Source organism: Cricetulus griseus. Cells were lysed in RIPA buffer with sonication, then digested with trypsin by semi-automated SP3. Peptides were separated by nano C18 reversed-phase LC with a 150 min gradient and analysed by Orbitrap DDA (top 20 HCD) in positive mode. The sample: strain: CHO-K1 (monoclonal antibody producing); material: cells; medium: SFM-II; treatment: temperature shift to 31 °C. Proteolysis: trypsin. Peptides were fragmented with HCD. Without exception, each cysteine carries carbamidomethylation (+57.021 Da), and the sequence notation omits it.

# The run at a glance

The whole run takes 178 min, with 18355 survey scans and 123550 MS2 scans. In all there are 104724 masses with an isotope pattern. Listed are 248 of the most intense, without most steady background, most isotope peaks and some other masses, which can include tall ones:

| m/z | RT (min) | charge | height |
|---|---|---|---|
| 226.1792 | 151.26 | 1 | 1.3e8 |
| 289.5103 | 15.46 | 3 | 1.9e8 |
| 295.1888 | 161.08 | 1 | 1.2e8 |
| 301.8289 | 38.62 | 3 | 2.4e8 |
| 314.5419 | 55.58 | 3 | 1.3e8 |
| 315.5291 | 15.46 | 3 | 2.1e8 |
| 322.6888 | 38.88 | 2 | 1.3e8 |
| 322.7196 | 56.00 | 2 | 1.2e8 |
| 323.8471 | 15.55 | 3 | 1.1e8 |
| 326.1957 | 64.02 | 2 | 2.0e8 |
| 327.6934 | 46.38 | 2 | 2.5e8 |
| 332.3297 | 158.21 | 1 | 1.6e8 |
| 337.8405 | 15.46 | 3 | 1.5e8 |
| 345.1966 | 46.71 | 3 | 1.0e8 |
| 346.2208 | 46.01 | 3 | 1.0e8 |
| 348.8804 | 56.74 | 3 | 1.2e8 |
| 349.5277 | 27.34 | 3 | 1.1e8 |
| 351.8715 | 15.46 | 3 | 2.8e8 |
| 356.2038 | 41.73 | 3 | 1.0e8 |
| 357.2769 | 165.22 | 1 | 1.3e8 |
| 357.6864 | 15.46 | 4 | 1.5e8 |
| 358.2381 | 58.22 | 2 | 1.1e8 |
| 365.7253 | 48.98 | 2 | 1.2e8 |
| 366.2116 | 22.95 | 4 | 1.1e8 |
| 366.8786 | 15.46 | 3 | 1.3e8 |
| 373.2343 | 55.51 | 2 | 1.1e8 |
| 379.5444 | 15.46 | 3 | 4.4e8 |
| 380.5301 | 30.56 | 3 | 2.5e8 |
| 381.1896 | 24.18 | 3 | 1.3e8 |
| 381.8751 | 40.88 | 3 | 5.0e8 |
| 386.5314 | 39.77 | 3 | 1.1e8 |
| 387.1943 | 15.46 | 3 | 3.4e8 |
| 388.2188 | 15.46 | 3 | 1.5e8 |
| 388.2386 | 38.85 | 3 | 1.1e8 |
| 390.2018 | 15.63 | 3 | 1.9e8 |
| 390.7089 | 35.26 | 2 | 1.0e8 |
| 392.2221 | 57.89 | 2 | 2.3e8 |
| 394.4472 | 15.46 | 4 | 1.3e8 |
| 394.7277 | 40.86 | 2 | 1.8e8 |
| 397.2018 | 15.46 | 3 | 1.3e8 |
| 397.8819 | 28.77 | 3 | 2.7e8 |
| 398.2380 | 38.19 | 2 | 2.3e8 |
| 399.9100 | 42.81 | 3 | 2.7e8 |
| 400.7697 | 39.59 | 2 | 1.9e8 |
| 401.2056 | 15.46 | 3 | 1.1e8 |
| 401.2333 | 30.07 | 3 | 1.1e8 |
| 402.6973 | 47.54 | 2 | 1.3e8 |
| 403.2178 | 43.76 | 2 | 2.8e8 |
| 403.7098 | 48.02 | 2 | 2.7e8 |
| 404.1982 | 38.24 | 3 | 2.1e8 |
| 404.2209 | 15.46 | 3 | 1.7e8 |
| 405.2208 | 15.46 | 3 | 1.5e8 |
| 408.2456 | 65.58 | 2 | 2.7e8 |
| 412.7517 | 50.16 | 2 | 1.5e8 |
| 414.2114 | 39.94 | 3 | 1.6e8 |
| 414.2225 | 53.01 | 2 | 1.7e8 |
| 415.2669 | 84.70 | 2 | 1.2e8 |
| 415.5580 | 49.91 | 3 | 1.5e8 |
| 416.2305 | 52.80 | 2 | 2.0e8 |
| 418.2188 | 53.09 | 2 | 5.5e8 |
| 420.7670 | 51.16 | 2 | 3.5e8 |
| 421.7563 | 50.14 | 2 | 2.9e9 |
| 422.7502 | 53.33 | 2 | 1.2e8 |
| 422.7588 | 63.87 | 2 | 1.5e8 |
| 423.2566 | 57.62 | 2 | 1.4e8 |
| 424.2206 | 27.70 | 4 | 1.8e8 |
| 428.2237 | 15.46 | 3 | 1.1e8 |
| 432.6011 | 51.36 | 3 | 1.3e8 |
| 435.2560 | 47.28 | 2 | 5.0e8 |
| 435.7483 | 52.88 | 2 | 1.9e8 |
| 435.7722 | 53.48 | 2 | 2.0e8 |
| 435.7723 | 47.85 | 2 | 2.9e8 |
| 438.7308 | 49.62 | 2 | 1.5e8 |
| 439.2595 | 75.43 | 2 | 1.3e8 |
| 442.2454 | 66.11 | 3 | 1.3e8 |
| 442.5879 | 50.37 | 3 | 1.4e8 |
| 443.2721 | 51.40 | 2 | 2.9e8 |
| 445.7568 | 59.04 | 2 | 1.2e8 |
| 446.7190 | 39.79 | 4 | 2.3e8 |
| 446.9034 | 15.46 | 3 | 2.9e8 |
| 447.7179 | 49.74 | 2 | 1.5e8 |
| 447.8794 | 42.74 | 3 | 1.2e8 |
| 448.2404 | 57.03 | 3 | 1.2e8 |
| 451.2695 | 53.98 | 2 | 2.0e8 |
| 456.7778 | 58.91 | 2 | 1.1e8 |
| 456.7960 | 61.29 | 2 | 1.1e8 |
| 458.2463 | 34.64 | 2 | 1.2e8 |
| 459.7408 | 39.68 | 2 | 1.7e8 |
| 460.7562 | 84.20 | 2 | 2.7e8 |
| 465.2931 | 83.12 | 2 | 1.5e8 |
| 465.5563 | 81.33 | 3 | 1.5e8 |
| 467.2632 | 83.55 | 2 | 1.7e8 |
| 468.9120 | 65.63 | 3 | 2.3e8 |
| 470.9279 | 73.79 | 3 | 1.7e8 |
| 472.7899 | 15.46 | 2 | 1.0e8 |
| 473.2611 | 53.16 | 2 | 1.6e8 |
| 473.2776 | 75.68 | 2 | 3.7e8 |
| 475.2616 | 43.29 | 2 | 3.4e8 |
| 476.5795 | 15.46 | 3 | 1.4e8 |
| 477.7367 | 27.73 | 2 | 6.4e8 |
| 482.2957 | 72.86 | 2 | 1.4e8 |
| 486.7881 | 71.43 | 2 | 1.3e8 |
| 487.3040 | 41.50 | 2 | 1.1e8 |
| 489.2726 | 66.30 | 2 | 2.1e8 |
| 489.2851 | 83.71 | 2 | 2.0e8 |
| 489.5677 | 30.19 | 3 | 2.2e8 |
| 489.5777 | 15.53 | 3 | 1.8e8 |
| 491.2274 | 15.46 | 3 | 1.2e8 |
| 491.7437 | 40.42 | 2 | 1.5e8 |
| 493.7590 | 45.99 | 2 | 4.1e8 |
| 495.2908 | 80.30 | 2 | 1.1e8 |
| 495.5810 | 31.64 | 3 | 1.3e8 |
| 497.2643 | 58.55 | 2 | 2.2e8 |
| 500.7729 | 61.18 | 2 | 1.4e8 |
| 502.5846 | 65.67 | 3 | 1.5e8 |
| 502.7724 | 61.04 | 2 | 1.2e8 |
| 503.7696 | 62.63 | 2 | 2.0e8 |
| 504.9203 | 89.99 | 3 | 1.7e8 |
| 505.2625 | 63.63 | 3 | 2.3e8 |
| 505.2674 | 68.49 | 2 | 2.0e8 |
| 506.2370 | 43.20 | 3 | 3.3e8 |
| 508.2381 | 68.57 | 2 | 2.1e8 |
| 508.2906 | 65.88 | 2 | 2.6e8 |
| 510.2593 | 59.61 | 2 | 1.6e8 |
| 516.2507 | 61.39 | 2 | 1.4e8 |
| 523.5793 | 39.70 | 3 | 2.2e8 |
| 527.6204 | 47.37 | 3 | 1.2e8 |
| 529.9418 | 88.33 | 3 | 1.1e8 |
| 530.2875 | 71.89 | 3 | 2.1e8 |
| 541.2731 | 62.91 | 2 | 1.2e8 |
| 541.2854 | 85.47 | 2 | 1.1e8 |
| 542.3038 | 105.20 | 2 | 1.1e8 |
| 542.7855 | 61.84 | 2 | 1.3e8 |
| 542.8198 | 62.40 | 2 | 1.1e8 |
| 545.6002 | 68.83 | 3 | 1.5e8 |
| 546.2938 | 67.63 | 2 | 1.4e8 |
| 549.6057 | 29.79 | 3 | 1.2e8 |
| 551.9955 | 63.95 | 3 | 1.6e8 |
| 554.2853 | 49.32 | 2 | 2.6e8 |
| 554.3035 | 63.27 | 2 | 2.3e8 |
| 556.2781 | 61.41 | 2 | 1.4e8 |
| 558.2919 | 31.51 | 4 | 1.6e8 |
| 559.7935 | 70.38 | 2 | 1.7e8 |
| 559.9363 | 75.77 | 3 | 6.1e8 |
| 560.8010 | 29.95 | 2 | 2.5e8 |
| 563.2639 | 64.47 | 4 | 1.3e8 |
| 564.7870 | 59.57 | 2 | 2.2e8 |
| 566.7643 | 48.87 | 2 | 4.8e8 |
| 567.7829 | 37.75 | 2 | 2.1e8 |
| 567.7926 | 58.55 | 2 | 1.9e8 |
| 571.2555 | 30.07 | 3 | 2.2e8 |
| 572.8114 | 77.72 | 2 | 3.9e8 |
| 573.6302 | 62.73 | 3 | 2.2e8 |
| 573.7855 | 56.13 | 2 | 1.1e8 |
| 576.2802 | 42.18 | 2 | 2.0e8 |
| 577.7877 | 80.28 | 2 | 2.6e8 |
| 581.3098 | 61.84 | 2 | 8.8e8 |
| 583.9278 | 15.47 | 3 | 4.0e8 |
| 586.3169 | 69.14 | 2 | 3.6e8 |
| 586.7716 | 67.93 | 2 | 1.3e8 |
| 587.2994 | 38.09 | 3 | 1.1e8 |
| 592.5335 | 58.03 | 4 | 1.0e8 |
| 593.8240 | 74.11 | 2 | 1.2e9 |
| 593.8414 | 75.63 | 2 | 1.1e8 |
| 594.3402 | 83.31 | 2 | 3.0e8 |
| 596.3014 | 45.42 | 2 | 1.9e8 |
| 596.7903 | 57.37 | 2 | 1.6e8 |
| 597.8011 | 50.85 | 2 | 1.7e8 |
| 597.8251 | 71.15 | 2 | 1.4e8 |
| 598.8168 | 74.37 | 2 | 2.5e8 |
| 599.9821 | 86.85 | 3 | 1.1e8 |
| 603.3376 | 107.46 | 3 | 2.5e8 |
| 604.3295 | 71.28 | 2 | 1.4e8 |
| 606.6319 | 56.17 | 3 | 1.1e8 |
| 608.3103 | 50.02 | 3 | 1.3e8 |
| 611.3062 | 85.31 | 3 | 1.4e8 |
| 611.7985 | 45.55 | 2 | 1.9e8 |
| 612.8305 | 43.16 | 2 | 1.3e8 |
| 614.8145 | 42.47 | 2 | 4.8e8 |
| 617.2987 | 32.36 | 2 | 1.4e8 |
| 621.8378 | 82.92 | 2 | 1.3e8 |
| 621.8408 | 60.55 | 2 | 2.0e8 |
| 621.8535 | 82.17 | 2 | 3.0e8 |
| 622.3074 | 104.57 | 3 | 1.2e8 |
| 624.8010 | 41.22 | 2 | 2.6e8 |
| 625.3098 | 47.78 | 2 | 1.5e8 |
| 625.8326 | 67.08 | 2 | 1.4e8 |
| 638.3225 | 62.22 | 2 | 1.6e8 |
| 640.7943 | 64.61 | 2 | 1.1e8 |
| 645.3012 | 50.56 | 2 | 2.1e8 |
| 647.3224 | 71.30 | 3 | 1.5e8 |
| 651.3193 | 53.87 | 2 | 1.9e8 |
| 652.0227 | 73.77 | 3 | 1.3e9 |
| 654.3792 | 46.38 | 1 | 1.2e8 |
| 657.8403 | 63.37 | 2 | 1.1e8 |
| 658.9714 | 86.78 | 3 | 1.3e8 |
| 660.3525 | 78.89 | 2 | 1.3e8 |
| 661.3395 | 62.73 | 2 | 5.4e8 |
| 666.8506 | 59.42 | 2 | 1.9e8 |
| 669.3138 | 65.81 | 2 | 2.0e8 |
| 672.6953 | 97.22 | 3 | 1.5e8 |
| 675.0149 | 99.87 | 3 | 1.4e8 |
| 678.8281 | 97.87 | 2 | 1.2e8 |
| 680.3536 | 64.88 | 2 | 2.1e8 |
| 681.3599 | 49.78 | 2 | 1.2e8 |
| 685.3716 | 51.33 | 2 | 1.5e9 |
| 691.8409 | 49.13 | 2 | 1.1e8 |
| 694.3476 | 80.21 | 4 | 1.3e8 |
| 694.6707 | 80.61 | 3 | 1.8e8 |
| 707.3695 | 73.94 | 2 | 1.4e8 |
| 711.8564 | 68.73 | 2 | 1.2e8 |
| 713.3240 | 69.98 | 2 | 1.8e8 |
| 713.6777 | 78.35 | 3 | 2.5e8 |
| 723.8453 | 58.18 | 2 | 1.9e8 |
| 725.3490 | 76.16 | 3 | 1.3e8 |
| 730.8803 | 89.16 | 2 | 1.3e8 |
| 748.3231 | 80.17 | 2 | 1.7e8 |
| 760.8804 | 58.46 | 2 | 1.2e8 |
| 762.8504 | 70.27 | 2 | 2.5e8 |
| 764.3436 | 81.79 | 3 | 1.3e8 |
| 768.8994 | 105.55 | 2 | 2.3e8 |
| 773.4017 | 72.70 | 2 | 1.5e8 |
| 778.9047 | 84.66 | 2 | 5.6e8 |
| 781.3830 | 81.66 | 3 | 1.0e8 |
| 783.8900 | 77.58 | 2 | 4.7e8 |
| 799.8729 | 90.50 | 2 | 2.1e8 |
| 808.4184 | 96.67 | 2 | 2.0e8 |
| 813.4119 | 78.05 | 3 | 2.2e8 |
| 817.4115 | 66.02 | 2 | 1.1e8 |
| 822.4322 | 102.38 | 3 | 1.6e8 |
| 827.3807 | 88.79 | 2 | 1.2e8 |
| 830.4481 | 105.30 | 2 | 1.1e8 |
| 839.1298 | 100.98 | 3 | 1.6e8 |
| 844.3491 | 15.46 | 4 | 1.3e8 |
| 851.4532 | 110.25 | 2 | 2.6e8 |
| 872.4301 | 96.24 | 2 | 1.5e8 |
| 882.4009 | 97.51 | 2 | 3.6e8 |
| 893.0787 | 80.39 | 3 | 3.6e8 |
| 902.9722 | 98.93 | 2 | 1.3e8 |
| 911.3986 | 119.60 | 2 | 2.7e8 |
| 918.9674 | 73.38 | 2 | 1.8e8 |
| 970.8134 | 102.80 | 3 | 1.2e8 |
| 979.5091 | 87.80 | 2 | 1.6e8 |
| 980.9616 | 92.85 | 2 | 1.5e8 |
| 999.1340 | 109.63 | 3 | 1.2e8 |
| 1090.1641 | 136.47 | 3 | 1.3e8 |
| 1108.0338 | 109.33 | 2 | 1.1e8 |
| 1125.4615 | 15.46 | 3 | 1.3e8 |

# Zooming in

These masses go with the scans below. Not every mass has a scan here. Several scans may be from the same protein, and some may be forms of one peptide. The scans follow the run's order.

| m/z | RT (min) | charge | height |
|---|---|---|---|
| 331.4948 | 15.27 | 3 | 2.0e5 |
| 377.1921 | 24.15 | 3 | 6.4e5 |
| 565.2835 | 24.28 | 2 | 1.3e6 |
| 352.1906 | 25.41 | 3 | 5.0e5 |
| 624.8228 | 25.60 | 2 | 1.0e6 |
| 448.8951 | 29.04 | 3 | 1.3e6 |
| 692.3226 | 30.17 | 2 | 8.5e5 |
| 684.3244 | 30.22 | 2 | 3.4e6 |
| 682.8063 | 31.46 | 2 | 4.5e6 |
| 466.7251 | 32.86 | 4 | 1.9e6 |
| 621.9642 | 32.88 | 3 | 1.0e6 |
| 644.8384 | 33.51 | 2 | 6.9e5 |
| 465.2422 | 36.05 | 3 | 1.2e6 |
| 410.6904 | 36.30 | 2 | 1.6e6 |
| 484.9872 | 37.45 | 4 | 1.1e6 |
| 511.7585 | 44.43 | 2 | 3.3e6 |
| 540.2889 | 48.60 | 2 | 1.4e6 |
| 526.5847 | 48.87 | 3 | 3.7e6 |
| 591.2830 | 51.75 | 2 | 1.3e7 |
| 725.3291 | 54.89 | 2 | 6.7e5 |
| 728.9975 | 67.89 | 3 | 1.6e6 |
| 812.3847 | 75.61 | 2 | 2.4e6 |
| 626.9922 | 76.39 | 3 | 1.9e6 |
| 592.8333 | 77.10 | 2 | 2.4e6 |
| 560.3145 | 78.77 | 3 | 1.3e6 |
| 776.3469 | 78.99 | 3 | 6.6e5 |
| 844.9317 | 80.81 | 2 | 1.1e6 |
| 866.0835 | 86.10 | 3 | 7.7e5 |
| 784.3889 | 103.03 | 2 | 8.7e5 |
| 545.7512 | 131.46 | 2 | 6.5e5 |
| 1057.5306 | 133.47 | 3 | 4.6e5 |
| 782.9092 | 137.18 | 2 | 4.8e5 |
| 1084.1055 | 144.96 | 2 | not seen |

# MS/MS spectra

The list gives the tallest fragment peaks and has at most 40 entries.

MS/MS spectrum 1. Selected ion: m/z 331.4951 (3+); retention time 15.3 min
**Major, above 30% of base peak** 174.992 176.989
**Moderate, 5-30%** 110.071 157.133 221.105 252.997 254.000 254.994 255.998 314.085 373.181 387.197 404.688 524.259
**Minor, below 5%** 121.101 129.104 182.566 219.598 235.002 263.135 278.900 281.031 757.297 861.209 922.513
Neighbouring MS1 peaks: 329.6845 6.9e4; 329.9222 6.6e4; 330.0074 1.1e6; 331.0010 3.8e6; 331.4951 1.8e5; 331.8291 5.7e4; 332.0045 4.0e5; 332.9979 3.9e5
Peptide matches:
#1 ALM(+15.99)HHPDR, fairly high
Peak identities:
imm(H)	110.071
a2+	157.133
y3+	387.197
y6++	404.688
y4+	524.259

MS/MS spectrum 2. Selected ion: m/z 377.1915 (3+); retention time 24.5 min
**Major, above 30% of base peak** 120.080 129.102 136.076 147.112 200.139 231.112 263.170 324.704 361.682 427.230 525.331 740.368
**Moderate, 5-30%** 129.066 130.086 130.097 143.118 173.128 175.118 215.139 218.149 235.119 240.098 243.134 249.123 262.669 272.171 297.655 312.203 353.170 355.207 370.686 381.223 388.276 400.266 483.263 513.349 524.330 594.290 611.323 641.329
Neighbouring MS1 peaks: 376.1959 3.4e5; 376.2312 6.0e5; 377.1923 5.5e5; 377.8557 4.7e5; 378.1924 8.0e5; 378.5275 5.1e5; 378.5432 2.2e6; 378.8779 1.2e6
Peptide matches:
#1 EFIEQQHAK, high
Peak identities:
imm(F)	120.080
y1-H2O+	129.102
y1-NH3+	130.086
y1+	147.112
y2-H2O+	200.139
int. IE-CO	215.139
y2+	218.149
int. IE	243.134
a2+	249.123
y5-NH3++	297.655
y3+	355.207
y6-H2O++	361.682
y6++	370.686
y7++	427.230
y4+	483.263
y5-NH3+	594.290
y5+	611.323
y6+	740.368

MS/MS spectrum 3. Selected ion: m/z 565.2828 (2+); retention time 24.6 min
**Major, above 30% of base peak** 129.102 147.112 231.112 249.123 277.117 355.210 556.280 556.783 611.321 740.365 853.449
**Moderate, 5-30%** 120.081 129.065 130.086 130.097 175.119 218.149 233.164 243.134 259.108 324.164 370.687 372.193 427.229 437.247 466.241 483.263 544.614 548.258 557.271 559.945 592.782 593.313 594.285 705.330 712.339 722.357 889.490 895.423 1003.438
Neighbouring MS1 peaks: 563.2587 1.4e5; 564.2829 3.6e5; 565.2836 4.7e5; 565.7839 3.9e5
The same neutral mass as scan 2, at another charge and at about the same time. The peaks in common include scan 2's y1+, y2+, y3+, y4+, y5+, y6+, y6++ and y7++.
Peptide matches:
#1 EFIEQQHAK, high
Peak identities:
imm(F)	120.081
y1-H2O+	129.102
y1-NH3+	130.086
y1+	147.112
y2+	218.149
int. IE	243.134
a2+	249.123
b2-H2O+	259.108
b2+	277.117
y3+	355.210
y6++	370.687
b3-H2O+	372.193
y7++	427.229
y4-NH3+	466.241
y4+	483.263
prec-H2O++	556.280
prec-H2O++ isotope	556.783
y5+	611.321
y6-H2O+	722.357
y6+	740.365
y7+	853.449

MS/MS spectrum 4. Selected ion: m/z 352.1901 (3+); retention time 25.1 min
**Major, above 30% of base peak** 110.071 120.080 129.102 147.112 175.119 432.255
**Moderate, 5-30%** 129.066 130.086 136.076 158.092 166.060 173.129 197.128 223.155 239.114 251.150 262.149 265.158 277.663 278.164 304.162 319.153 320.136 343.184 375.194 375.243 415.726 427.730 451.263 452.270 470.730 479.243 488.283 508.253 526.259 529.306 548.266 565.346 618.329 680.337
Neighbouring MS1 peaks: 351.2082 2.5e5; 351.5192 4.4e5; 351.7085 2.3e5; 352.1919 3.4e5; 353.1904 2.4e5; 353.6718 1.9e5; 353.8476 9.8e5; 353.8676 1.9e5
Peptide matches:
#1 SLHTSPGLSR, high
Peak identities:
imm(H)	110.071
y1-NH3+	158.092
a2+	173.129
y1+	175.119
int. LH-CO	223.155
int. HT	239.114
int. LH	251.150
y2+	262.149
y5++	265.158
y8++	427.730
y4+	432.255
b5-H2O+	508.253
b5+	526.259
y5+	529.306
b7+	680.337

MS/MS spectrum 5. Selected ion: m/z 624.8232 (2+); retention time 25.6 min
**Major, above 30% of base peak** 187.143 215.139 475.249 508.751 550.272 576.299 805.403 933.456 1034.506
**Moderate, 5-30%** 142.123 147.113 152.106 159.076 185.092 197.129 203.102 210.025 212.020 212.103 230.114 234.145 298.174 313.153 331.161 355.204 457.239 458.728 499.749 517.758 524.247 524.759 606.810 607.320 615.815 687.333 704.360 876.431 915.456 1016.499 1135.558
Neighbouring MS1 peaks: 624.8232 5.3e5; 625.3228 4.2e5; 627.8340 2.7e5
Peptide matches:
#1 LTTGATQTPGSSK, high
Peak identities:
y1+	147.113
int. TG	159.076
int. TT-H2O	185.092
a2+	187.143
b2-H2O+	197.129
int. TT	203.102
int. TQ-H2O	212.103
b2+	215.139
int. TQ	230.114
y2+	234.145
b3-H2O+	298.174
int. TQT-H2O	313.153
int. TQT	331.161
y5-H2O+	457.239
y10-NH3++	458.728
y5+	475.249
y11-H2O++	508.751
y11++	517.758
y6+	576.299
prec-H2O++	615.815
y7-NH3+	687.333
y7+	704.360
y8+	805.403
y9+	876.431
y10-H2O+	915.456
y10+	933.456
y11-H2O+	1016.499
y11+	1034.506
y12+	1135.558

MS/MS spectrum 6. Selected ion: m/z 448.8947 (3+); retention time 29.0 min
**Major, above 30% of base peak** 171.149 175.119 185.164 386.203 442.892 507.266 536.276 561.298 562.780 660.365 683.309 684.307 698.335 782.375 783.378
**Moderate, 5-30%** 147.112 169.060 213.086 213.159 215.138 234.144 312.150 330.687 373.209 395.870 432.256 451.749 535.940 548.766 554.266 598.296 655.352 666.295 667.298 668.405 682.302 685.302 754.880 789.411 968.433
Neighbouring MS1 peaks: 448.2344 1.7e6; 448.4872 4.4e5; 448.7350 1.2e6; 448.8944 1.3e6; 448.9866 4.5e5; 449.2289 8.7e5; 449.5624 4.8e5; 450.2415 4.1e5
Peptide matches:
#1 QGEQLEVEKER, high
Peak identities:
b2-NH3+	169.060
y1+	175.119
y5++	330.687
y6-H2O++	386.203
y3+	432.256
prec-H2O+++	442.892
y7++	451.749
y8-NH3++	507.266
y4+	561.298
y5+	660.365
b6-H2O+	667.298
y6+	789.411

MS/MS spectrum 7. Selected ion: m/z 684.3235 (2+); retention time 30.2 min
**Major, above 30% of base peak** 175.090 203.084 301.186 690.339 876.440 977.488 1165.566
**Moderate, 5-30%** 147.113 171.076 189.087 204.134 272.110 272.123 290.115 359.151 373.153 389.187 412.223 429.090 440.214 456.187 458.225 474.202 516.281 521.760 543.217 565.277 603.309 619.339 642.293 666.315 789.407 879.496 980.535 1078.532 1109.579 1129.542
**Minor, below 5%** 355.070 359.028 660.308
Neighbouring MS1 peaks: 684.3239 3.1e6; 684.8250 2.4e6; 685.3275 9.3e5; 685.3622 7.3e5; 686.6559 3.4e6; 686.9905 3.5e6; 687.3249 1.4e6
Peptide matches:
#1 AMSTTSVSSSQPGK, high
Peak identities:
y1+	147.113
int. ST-H2O	171.076
a2+	175.090
int. ST	189.087
b2+	203.084
y2+	204.134
b3+	290.115
y3+	301.186
b4-H2O+	373.153
b5-H2O+	474.202
y5+	516.281
y6+	603.309
y7+	690.339
y8+	789.407
y9+	876.440
y10+	977.488
y11+	1078.532
y12+	1165.566
Probable co-eluting peptide: MKETAEAYLGKK, charge 2, m/z 684.86; its peaks: b3+ 389.187, y8+ 879.496, y9+ 980.535, y10+ 1109.579

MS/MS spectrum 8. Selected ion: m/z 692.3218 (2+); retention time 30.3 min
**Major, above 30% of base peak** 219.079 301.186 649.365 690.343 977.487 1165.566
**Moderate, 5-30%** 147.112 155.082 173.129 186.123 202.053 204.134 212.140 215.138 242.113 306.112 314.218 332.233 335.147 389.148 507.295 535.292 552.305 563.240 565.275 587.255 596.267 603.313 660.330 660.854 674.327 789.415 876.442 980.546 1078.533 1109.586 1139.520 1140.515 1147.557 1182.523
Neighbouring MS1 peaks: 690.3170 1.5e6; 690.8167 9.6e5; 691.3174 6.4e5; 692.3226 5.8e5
Relative to scan 7, the neutral mass is about 16.00 Da heavier. Recurring here: scan 7's y3+, y6+, y7+, y8+, y9+, y10+, y11+ and y12+. Moved by the same mass: that scan's b2+ to 219.079, b3+ to 306.112.
Peptide matches:
#1 AM(+15.99)STTSVSSSQPGK, high
Peak identities:
y1+	147.112
b2-CH4SO+	155.082
y2-H2O+	186.123
y2+	204.134
b2+	219.079
b3-CH4SO+	242.113
y3+	301.186
b3+	306.112
b4-H2O+	389.148
y6+	603.313
prec-CH4SO++	660.330
y7+	690.343
y8+	789.415
y9+	876.442
y10+	977.487
y11+	1078.533
y12-H2O+	1147.557
y12+	1165.566

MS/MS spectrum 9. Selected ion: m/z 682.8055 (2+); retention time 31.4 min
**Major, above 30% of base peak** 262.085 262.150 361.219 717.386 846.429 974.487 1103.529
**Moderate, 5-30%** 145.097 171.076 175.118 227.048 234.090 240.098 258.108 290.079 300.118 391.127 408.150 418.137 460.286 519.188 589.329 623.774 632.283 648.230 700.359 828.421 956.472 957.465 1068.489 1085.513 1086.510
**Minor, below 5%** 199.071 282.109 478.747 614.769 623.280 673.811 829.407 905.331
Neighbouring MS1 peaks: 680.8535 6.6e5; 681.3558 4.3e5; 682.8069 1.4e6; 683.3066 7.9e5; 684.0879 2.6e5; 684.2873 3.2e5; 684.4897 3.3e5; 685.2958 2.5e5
Peptide matches:
#1 TCEQEQEVVSR, high
Peak identities:
y1+	175.118
a2+	234.090
int. EQ-H2O	240.098
int. EQ	258.108
b2+	262.085
y2+	262.150
int. CE	290.079
y3+	361.219
b3+	391.127
int. CEQ	418.137
y4+	460.286
y8-H2O++	478.747
b4+	519.188
y5+	589.329
y10-H2O++	623.280
y10-NH3++	623.774
y10++	632.283
b5+	648.230
y6-NH3+	700.359
y6+	717.386
y7-H2O+	828.421
y7-NH3+	829.407
y7+	846.429
b7+	905.331
y8-H2O+	956.472
y8-NH3+	957.465
y8+	974.487
y9-H2O+	1085.513
y9-NH3+	1086.510
y9+	1103.529

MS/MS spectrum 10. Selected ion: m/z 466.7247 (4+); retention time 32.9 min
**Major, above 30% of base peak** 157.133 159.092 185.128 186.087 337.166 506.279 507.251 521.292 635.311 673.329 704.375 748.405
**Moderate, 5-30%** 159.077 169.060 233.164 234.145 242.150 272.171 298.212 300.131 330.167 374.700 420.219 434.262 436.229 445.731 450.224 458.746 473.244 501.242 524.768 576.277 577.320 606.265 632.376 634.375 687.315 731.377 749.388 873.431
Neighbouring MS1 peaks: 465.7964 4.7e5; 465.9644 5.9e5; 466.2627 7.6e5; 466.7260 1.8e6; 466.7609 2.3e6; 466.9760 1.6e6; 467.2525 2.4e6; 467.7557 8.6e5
Peptide matches:
#1 SRQEWESAGQQAPHPR, fairly high
Peak identities:
imm(W)	159.092
y2+	272.171
y8++	445.731
a4+	473.244
b4+	501.242
y4+	506.279
y10++	524.768
y5+	577.320
y12-H2O++	673.329
b5+	687.315
y8-NH3+	873.431
Probable co-eluting peptide: ALLQSSASR, charge 2, m/z 466.76; its peaks: b2+ 185.128, b3+ 298.212, y4+ 420.219, y5+ 507.251, y6+ 635.311

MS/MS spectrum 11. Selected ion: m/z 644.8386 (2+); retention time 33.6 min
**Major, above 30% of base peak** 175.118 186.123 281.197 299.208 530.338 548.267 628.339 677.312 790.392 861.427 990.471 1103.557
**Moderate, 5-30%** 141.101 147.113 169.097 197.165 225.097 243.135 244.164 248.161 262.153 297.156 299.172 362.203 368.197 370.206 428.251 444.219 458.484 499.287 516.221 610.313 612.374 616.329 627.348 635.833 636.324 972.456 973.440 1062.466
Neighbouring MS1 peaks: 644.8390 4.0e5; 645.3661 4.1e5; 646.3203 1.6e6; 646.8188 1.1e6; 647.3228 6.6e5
Peptide matches:
#1 GKLEALEGENTK, high
Peak identities:
y1+	147.113
b2-NH3+	169.097
b2+	186.123
int. LE	243.135
y2+	248.161
b3-H2O+	281.197
b3+	299.208
y3+	362.203
b4+	428.251
b5+	499.287
y5+	548.267
b6+	612.374
y11++	616.329
prec-H2O++	635.833
prec-NH3++	636.324
y6+	677.312
y7+	790.392
y8+	861.427
y9-H2O+	972.456
y9-NH3+	973.440
y9+	990.471
y10+	1103.557

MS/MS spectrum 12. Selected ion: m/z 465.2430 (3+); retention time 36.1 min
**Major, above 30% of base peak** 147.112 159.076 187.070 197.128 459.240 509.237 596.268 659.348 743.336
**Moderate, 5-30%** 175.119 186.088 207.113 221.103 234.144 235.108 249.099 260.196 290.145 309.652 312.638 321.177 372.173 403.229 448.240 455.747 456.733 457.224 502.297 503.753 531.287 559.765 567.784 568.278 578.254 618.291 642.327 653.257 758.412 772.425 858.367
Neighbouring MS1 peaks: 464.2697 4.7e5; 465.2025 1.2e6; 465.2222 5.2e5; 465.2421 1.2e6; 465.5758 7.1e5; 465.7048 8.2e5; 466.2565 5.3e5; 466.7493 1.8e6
Peptide matches:
#1 QLQEHVQQLDR, high
Peak identities:
y1+	175.119
y2+	290.145
b5-H2O++	309.652
y3+	403.229
y7++	448.240
prec-H2O+++	459.240
y8-H2O++	503.753
y4+	531.287
y9-H2O++	567.784
y9-NH3++	568.278
y5+	659.348
y6+	758.412
Probable co-eluting peptide: ADFSGMSSK, charge 2, m/z 465.20; its peaks: y1+ 147.112, b2+ 187.070, y2+ 234.144, y3+ 321.177, y5+ 509.237, y6+ 596.268, y7+ 743.336, y8+ 858.367

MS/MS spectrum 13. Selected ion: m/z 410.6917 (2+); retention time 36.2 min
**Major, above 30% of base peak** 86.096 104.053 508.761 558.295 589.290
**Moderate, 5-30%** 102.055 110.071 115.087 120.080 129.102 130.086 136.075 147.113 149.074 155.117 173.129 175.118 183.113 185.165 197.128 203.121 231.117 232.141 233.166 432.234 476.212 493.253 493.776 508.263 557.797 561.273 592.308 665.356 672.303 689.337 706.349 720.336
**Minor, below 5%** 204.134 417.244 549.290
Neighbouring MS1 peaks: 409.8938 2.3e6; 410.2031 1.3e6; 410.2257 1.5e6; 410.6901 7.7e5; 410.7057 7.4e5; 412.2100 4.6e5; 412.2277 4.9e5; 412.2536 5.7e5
Peptide matches: no reliable match

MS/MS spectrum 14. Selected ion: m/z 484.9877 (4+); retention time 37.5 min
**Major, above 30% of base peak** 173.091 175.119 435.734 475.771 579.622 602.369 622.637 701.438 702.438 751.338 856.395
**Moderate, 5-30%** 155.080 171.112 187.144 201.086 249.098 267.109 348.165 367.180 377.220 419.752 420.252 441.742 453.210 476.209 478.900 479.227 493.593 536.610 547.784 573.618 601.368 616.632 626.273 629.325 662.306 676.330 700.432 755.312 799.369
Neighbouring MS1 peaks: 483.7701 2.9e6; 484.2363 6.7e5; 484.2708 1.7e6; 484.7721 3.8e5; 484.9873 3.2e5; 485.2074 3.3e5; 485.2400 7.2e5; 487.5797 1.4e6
Peptide matches:
#1 AEEEERVPDEERPPVR, high
Peak identities:
a2+	173.091
y1+	175.119
b2+	201.086
y6++	377.220
y7++	441.742
y12+++	493.593
y13+++	536.610
y9++	547.784
y14+++	579.622
y15+++	622.637

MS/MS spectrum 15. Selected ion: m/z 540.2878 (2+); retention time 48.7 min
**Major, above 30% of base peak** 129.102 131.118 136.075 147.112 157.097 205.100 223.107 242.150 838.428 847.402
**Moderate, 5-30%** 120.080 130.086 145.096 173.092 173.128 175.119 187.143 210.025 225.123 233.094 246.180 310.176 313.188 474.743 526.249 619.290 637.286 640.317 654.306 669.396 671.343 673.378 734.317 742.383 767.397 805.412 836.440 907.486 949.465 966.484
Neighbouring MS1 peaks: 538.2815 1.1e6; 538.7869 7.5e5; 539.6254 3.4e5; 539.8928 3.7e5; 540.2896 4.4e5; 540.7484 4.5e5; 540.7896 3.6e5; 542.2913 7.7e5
Peptide matches:
#1 LQALQTDYK, high
Peak identities:
y1-H2O+	129.102
y1-NH3+	130.086
imm(Y)	136.075
y1+	147.112
b2-NH3+	225.123
b2+	242.150
y2+	310.176
b3+	313.188
y8-H2O++	474.743
y4+	526.249
y5-NH3+	637.286
y5+	654.306
y6+	767.397
y7+	838.428
y8-NH3+	949.465
y8+	966.484

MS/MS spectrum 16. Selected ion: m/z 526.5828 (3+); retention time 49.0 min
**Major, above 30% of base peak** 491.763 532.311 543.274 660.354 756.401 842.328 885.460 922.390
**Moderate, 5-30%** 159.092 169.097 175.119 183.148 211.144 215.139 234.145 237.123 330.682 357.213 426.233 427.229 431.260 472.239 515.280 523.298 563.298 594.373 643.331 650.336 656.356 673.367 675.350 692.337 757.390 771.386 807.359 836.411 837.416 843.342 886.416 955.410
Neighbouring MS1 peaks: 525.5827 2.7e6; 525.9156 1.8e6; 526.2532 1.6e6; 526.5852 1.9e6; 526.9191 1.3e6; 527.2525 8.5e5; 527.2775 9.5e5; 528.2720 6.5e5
Peptide matches:
#1 KLDDAIDDCTNAVK, high
Peak identities:
b3+	357.213
y4+	431.260
b4+	472.239
y5-NH3+	515.280
y5+	532.311
b5+	543.274
b6+	656.356
y6+	692.337
b7+	771.386
y7+	807.359
b8+	886.416
y8+	922.390

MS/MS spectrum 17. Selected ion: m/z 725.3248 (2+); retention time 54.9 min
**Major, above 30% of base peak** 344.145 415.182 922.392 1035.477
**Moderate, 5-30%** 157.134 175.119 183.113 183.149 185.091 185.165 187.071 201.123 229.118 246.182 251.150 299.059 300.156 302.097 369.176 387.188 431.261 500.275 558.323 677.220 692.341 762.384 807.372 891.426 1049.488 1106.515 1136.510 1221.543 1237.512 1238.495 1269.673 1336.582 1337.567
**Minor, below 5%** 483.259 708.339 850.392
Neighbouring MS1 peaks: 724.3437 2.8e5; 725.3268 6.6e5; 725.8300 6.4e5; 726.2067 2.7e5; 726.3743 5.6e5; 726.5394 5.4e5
Compared with scan 16, this peptide measures about 128.09 Da lighter. The peaks in common include that scan's y4+, y6+, y7+ and y8+. Moved by the same mass: that scan's b3+ to 229.118 (b2+ here), b4+ to 344.145 (b3+ here), b5+ to 415.182 (b4+ here).
Peptide matches:
#1 LDDAIDDCTNAVK, high
Peak identities:
int. DA	187.071
a2+	201.123
b2+	229.118
y2+	246.182
int. DAI	300.156
int. DDA	302.097
b3+	344.145
a4+	387.188
b4+	415.182
y4+	431.261
y6+	692.341
y7+	807.372
y8+	922.392
y9+	1035.477
y10+	1106.515
y11+	1221.543
y12+	1336.582

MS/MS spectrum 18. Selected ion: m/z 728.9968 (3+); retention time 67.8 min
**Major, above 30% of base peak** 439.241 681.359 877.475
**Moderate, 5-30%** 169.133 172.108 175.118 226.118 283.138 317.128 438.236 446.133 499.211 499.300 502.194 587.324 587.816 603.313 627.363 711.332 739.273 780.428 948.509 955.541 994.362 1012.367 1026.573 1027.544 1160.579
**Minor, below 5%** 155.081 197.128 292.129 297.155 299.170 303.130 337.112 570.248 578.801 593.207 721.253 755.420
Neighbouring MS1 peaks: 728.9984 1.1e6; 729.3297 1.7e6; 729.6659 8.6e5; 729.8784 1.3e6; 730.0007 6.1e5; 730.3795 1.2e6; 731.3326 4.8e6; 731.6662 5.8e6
Peptide matches:
#1 ESSCFQDTGPQAPVGSVYQK, fairly high
Peak identities:
int. GP	155.081
int. PV-CO	169.133
int. PV	197.128
int. PQ	226.118
int. YQ	292.129
int. PQA	297.155
y3+	438.236
y8++	439.241
b4-H2O+	446.133
y11-NH3++	578.801
y11++	587.324
b5-H2O+	593.207
int. PVGSVY	603.313
y6+	681.359
b6-H2O+	721.253
b6+	739.273
y7+	780.428
y8+	877.475
y9+	948.509
b9-H2O+	994.362
b9+	1012.367

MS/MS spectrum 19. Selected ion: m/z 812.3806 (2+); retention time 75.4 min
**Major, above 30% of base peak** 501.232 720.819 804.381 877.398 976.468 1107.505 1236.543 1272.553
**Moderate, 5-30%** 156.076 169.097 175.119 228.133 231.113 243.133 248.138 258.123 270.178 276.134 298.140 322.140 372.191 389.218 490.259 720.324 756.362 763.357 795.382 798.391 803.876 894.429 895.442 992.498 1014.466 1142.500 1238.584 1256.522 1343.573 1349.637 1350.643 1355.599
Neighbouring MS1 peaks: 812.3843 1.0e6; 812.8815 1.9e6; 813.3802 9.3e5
Peptide matches:
#1 LAPAEEEELTCFSK, low
Peak identities:
y12++	720.324
prec-NH3++	803.876
prec-NH3++ isotope	804.381
y9+	1142.500

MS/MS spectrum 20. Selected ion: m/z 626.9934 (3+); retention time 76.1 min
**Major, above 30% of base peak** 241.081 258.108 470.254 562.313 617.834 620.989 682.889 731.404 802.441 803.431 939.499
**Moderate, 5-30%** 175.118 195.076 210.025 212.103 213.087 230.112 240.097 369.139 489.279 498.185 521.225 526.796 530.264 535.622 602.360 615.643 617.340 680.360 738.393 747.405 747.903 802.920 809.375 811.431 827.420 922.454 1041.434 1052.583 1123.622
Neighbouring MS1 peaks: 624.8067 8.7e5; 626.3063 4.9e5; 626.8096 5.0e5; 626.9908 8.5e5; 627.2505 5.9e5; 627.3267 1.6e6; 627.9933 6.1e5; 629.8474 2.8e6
Peptide matches:
#1 QEQELQALHAELSQVR, high
Peak identities:
y1+	175.118
a2+	230.112
b2-H2O+	240.097
b2-NH3+	241.081
b2+	258.108
b3-NH3+	369.139
y8++	470.254
y4+	489.279
b4-NH3+	498.185
y9++	526.796
b9-H2O++	530.264
y10++	562.313
y5+	602.360
y11-H2O++	617.340
y11-NH3++	617.834
prec-H2O+++	620.989
y12++	682.889
y6+	731.404
y13++	747.405
y13++ isotope	747.903
y7+	802.441
y14-NH3++	802.920
b7-H2O+	809.375
y14++	811.431
b8-H2O+	922.454
y8+	939.499
y9+	1052.583
y10+	1123.622

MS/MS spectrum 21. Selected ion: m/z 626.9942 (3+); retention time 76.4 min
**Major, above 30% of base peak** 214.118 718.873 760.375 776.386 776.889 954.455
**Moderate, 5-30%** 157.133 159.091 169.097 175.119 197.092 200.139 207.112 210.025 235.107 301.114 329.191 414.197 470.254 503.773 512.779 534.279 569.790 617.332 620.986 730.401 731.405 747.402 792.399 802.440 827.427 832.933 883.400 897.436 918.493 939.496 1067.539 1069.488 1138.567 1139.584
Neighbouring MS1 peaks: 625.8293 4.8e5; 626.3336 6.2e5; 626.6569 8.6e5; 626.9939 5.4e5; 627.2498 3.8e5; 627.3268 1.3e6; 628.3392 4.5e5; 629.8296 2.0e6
The same precursor as scan 20 and at about the same time. The peaks in common include that scan's y1+, y6+, y7+, y8+, y8++ and y13++.
Peptide matches:
#1 QEQELQALHAELSQVR, fairly high
Peak identities:
y1+	175.119
y8++	470.254
y11-H2O++	617.332
prec-H2O+++	620.986
y6+	731.405
y13++	747.402
y7+	802.440
y8+	939.496

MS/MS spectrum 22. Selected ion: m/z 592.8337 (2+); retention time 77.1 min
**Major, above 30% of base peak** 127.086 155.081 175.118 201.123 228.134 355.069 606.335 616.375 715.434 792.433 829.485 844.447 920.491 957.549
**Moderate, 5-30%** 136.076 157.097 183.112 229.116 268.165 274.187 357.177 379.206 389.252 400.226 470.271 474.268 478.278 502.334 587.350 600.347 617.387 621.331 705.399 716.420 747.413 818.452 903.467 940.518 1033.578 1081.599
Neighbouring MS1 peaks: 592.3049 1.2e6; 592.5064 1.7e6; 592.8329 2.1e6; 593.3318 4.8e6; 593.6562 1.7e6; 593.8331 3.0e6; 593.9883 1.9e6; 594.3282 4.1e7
Peptide matches:
#1 VGALEQLAEVR, high
Peak identities:
b2+	157.097
y1+	175.118
b3+	228.134
y2+	274.187
y8-H2O++	470.271
y4+	474.268
y5+	587.350
y7+	844.447

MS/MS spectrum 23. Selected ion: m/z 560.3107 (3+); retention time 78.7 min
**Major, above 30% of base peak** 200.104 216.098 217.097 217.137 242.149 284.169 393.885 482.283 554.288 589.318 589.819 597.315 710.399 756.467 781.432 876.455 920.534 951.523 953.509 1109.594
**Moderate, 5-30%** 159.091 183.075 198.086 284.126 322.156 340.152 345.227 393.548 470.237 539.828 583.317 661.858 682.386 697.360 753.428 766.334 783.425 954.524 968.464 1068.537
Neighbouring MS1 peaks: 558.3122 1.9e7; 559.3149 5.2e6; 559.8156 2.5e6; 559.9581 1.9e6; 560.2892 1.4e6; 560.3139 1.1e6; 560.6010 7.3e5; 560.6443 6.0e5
Peptide matches:
#1 LQSQLGVAEAVLGEHK, fairly high
Peak identities:
b2+	242.149
y2+	284.169
y4+	470.237
y5+	583.317
y6+	682.386
y7+	753.428
y15++	783.425
y9+	953.509
y11+	1109.594
Probable co-eluting peptide: QDLGSPEGIALDHLGR, charge 3, m/z 559.95; its peaks: y3+ 345.227, y4+ 482.283, y6+ 710.399, y7+ 781.432, b10+ 968.464

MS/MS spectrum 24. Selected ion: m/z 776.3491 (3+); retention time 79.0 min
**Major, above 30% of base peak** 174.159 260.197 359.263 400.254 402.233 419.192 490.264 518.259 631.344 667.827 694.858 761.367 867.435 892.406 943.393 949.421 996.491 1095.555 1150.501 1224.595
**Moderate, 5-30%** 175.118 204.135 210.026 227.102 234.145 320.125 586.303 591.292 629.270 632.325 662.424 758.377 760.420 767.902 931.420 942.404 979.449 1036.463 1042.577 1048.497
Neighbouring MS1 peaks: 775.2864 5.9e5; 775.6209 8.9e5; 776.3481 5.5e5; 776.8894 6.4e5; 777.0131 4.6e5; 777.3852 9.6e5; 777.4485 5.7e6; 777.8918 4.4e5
Peptide matches:
#1 DDGKLDFSAVENGSMETEPASK, fairly high
Peak identities:
y2+	234.145
y4+	402.233
y6+	632.325
y7+	761.367
y8+	892.406
b9-H2O+	931.420
b9+	949.421
y9+	979.449
y10+	1036.463
b10+	1048.497
y11+	1150.501

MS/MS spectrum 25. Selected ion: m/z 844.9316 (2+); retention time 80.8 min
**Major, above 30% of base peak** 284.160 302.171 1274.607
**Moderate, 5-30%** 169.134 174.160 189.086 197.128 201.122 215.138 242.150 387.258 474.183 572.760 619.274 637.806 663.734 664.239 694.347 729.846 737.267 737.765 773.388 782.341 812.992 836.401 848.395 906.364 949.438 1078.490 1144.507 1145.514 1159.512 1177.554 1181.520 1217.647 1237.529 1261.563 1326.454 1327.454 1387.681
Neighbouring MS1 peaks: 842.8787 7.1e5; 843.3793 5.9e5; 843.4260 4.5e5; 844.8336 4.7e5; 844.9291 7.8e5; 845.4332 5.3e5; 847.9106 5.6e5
Peptide matches:
#1 TSLLPVETSQDLEEK, high
Peak identities:
int. PV-CO	169.134
b2+	189.086
int. PV	197.128
int. SL	201.122
b3-H2O+	284.160
b3+	302.171
y11++	637.806
y12++	694.347
y7+	848.395
y8+	949.438
y9+	1078.490
y10+	1177.554
y11+	1274.607
y12+	1387.681

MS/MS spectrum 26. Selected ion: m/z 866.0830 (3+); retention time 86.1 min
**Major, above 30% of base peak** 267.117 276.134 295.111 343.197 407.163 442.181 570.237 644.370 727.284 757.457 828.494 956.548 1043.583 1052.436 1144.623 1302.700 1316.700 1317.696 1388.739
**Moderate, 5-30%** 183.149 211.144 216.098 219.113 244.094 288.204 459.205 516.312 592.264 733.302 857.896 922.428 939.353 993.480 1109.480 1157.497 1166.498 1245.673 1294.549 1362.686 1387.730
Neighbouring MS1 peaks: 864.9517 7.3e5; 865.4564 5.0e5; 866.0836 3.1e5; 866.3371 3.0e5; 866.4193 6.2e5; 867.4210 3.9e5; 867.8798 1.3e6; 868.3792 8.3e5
Peptide matches:
#1 NENMHTPDIGGQGTTSQAIQDIIR, high
Peak identities:
a2+	216.098
b2+	244.094
y2+	288.204
y4+	516.312
y5+	644.370
b6+	727.284
y6+	757.457
y7+	828.494
b8+	939.353
y8+	956.548
y9+	1043.583
b9+	1052.436
b10+	1109.480
y10+	1144.623
b11+	1166.498
y11+	1245.673
b12+	1294.549
y12+	1302.700

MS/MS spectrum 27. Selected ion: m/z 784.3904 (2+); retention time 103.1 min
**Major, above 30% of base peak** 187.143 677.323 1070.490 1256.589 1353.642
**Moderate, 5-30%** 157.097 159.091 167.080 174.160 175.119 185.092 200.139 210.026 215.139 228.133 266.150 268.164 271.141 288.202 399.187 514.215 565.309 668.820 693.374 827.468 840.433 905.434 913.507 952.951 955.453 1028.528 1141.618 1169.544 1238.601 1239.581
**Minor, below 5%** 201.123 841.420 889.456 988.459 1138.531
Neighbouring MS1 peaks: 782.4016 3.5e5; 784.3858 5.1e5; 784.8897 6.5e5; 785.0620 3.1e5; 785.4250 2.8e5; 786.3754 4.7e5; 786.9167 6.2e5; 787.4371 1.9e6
Peptide matches:
#1 TIPSVDDFQNYLR, high
Peak identities:
int. PS-CO	157.097
int. PS-H2O	167.080
y1+	175.119
int. PS	185.092
a2+	187.143
b2+	215.139
y2+	288.202
int. PSVD	399.187
int. PSVDD	514.215
y4+	565.309
y11-NH3++	668.820
y11++	677.323
y5+	693.374
y6+	840.433
y7+	955.453
y8+	1070.490
y9+	1169.544
y10+	1256.589
y11+	1353.642

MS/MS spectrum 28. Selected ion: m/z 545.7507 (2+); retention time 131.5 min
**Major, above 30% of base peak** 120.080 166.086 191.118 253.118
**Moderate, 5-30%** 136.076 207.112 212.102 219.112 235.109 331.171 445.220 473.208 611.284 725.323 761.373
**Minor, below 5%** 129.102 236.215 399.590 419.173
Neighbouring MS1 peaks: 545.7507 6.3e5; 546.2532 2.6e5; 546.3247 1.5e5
Peptide matches:
#1 AFFGGPGGFSF, high
Peak identities:
imm(F)	120.080
y1+	166.086
a2+	191.118
int. GGP	212.102
b2+	219.112
y2-H2O+	235.109
y2+	253.118
y6+	611.284
y8+	725.323

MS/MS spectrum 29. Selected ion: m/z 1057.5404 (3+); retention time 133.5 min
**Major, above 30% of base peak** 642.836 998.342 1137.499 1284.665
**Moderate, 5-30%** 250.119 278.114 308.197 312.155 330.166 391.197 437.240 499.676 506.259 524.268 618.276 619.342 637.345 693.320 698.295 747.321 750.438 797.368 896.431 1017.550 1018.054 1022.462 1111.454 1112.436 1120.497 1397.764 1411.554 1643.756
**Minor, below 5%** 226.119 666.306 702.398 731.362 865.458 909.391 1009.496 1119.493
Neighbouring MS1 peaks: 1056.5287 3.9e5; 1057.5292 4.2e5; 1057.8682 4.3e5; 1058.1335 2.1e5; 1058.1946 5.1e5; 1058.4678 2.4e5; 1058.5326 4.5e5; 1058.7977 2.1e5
Peptide matches:
#1 NYLSQSSELDPPIESLIPEDQIDVVLEK, fairly high
Peak identities:
a2+	250.119
b2+	278.114
int. PPI	308.197
int. SEL-H2O	312.155
int. SEL	330.166
b3+	391.197
int. PPIE	437.240
int. PPIES	524.268
y11++	642.836
b6+	693.320
int. PEDQID	698.295
y6+	702.398
b8+	909.391
y18++	1017.550
y18++ isotope	1018.054
b9+	1022.462
b10-H2O+	1119.493
b10-H2O+ isotope	1120.497
b10+	1137.499
y11+	1284.665
y12+	1397.764
b15-NH3+	1643.756

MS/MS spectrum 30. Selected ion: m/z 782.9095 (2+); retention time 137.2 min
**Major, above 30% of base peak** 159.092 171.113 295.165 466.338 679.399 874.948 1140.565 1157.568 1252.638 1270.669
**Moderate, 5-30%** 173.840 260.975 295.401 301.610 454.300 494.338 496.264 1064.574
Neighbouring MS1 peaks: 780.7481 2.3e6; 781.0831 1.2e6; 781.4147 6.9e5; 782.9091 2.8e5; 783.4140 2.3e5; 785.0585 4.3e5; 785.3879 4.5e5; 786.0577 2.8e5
Peptide matches:
#1 LGLPIGQGGFGCIYL, medium
Peak identities:
b2+	171.113
y2+	295.165
a5+	466.338
b5+	494.338
b12-NH3+	1140.565
b12+	1157.568
b13-H2O+	1252.638
b13+	1270.669

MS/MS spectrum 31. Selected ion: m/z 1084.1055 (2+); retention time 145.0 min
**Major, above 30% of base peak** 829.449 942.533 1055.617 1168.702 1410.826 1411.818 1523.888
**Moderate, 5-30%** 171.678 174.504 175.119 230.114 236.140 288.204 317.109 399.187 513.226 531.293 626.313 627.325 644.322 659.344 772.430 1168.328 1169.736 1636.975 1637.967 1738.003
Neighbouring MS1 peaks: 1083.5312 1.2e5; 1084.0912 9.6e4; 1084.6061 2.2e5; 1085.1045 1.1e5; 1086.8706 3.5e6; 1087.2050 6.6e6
Peptide matches:
#1 DSNLTLLNQLLLGLQQDLR, high
Peak identities:
y1+	175.119
y2+	288.204
b3+	317.109
b5-H2O+	513.226
y4+	531.293
b6-H2O+	626.313
b6+	644.322
y5+	659.344
y6+	772.430
y7+	829.449
y8+	942.533
y9+	1055.617
y10+	1168.702
y13+	1523.888
y14+	1636.975
y14+ isotope	1637.967
y15+	1738.003

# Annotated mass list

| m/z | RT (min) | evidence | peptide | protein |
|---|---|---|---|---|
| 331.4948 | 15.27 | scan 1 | ALM(+15.99)HHPDR | Dnajc7 |
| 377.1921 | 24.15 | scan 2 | EFIEQQHAK | Ndufb10 |
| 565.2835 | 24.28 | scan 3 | EFIEQQHAK | Ndufb10 |
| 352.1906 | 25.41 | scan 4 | SLHTSPGLSR | Rin2 |
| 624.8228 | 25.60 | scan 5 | LTTGATQTPGSSK | Nusap1 |
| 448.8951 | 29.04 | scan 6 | QGEQLEVEKER | FYVE and coiled-coil domain-containing protein 1 (G3HWT7) |
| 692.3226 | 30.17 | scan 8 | AM(+15.99)STTSVSSSQPGK | Dbnl |
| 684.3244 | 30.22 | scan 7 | AMSTTSVSSSQPGK | Dbnl |
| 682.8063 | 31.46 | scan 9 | TCEQEQEVVSR | Dbnl |
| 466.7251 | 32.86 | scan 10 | SRQEWESAGQQAPHPR | Dbnl |
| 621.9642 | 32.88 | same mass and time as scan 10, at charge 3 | SRQEWESAGQQAPHPR | Dbnl |
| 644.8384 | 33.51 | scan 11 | GKLEALEGENTK | FYVE and coiled-coil domain-containing protein 1 (G3HWT7) |
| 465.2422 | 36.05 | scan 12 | QLQEHVQQLDR | FYVE and coiled-coil domain-containing protein 1 (G3HWT7) |
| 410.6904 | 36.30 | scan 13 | unassigned | - |
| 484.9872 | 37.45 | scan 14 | AEEEERVPDEERPPVR | Atf7ip |
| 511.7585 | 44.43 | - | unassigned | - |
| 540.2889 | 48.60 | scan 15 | LQALQTDYK | FYVE and coiled-coil domain-containing protein 1 (G3HWT7) |
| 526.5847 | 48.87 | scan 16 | KLDDAIDDCTNAVK | Dnajc7 |
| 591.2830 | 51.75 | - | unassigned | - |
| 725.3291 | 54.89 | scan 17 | LDDAIDDCTNAVK | Dnajc7 |
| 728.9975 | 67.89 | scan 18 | ESSCFQDTGPQAPVGSVYQK | Dbnl |
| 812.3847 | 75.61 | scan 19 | LAPAEEEELTCFSK (uncertain) | Atf7ip, if the peptide is right |
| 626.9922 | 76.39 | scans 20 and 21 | QEQELQALHAELSQVR | FYVE and coiled-coil domain-containing protein 1 (G3HWT7) |
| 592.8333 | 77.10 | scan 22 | VGALEQLAEVR | FYVE and coiled-coil domain-containing protein 1 (G3HWT7) |
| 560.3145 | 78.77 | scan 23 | LQSQLGVAEAVLGEHK | FYVE and coiled-coil domain-containing protein 1 (G3HWT7) |
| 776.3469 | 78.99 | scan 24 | DDGKLDFSAVENGSMETEPASK | Vrk1 |
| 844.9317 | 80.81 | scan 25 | TSLLPVETSQDLEEK | Atf7ip |
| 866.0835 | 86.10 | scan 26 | NENMHTPDIGGQGTTSQAIQDIIR | Idh3g |
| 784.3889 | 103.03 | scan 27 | TIPSVDDFQNYLR | Rin2 |
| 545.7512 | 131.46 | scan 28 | AFFGGPGGFSF | Dnajc7 |
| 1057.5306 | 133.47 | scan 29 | NYLSQSSELDPPIESLIPEDQIDVVLEK | Rin2 |
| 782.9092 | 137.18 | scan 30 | LGLPIGQGGFGCIYL (uncertain) | Vrk1, if the peptide is right |
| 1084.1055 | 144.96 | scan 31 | DSNLTLLNQLLLGLQQDLR | Mrpl17 |

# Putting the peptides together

- Scans 1, 16, 17 and 28: 4 peptides of DnaJ homolog subfamily C member 7 (Dnajc7, A0A8C2MY28). These scans cover residues 309-322, 405-412 and 471-481 of its 494 residues.
- Scans 4, 27 and 29: 3 peptides of Ras and Rab interactor 2 isoform X1 (Rin2, A0A9J7G8E0). These scans cover residues 318-327, 573-600 and 787-799 of its 901 residues.
- Scans 6, 11, 12, 15, 20, 21, 22 and 23: 7 peptides of FYVE and coiled-coil domain-containing protein 1 (I79_015451, G3HWT7). These scans cover residues 285-295, 307-317, 426-437, 571-581, 654-662, 819-834 and 876-891 of its 1488 residues.
- Scans 7, 8, 9, 10 and 18: 4 peptides of Drebrin-like protein (Dbnl, G3HM98). These scans cover residues 145-164, 237-263 and 272-285 of its 433 residues.
- Scans 14 and 25: 2 peptides of Activating transcription factor 7 interacting protein (Atf7ip, A0A8C2QPH7). These scans cover residues 475-489 and 549-564 of its 1288 residues. Scan 19 may belong here too.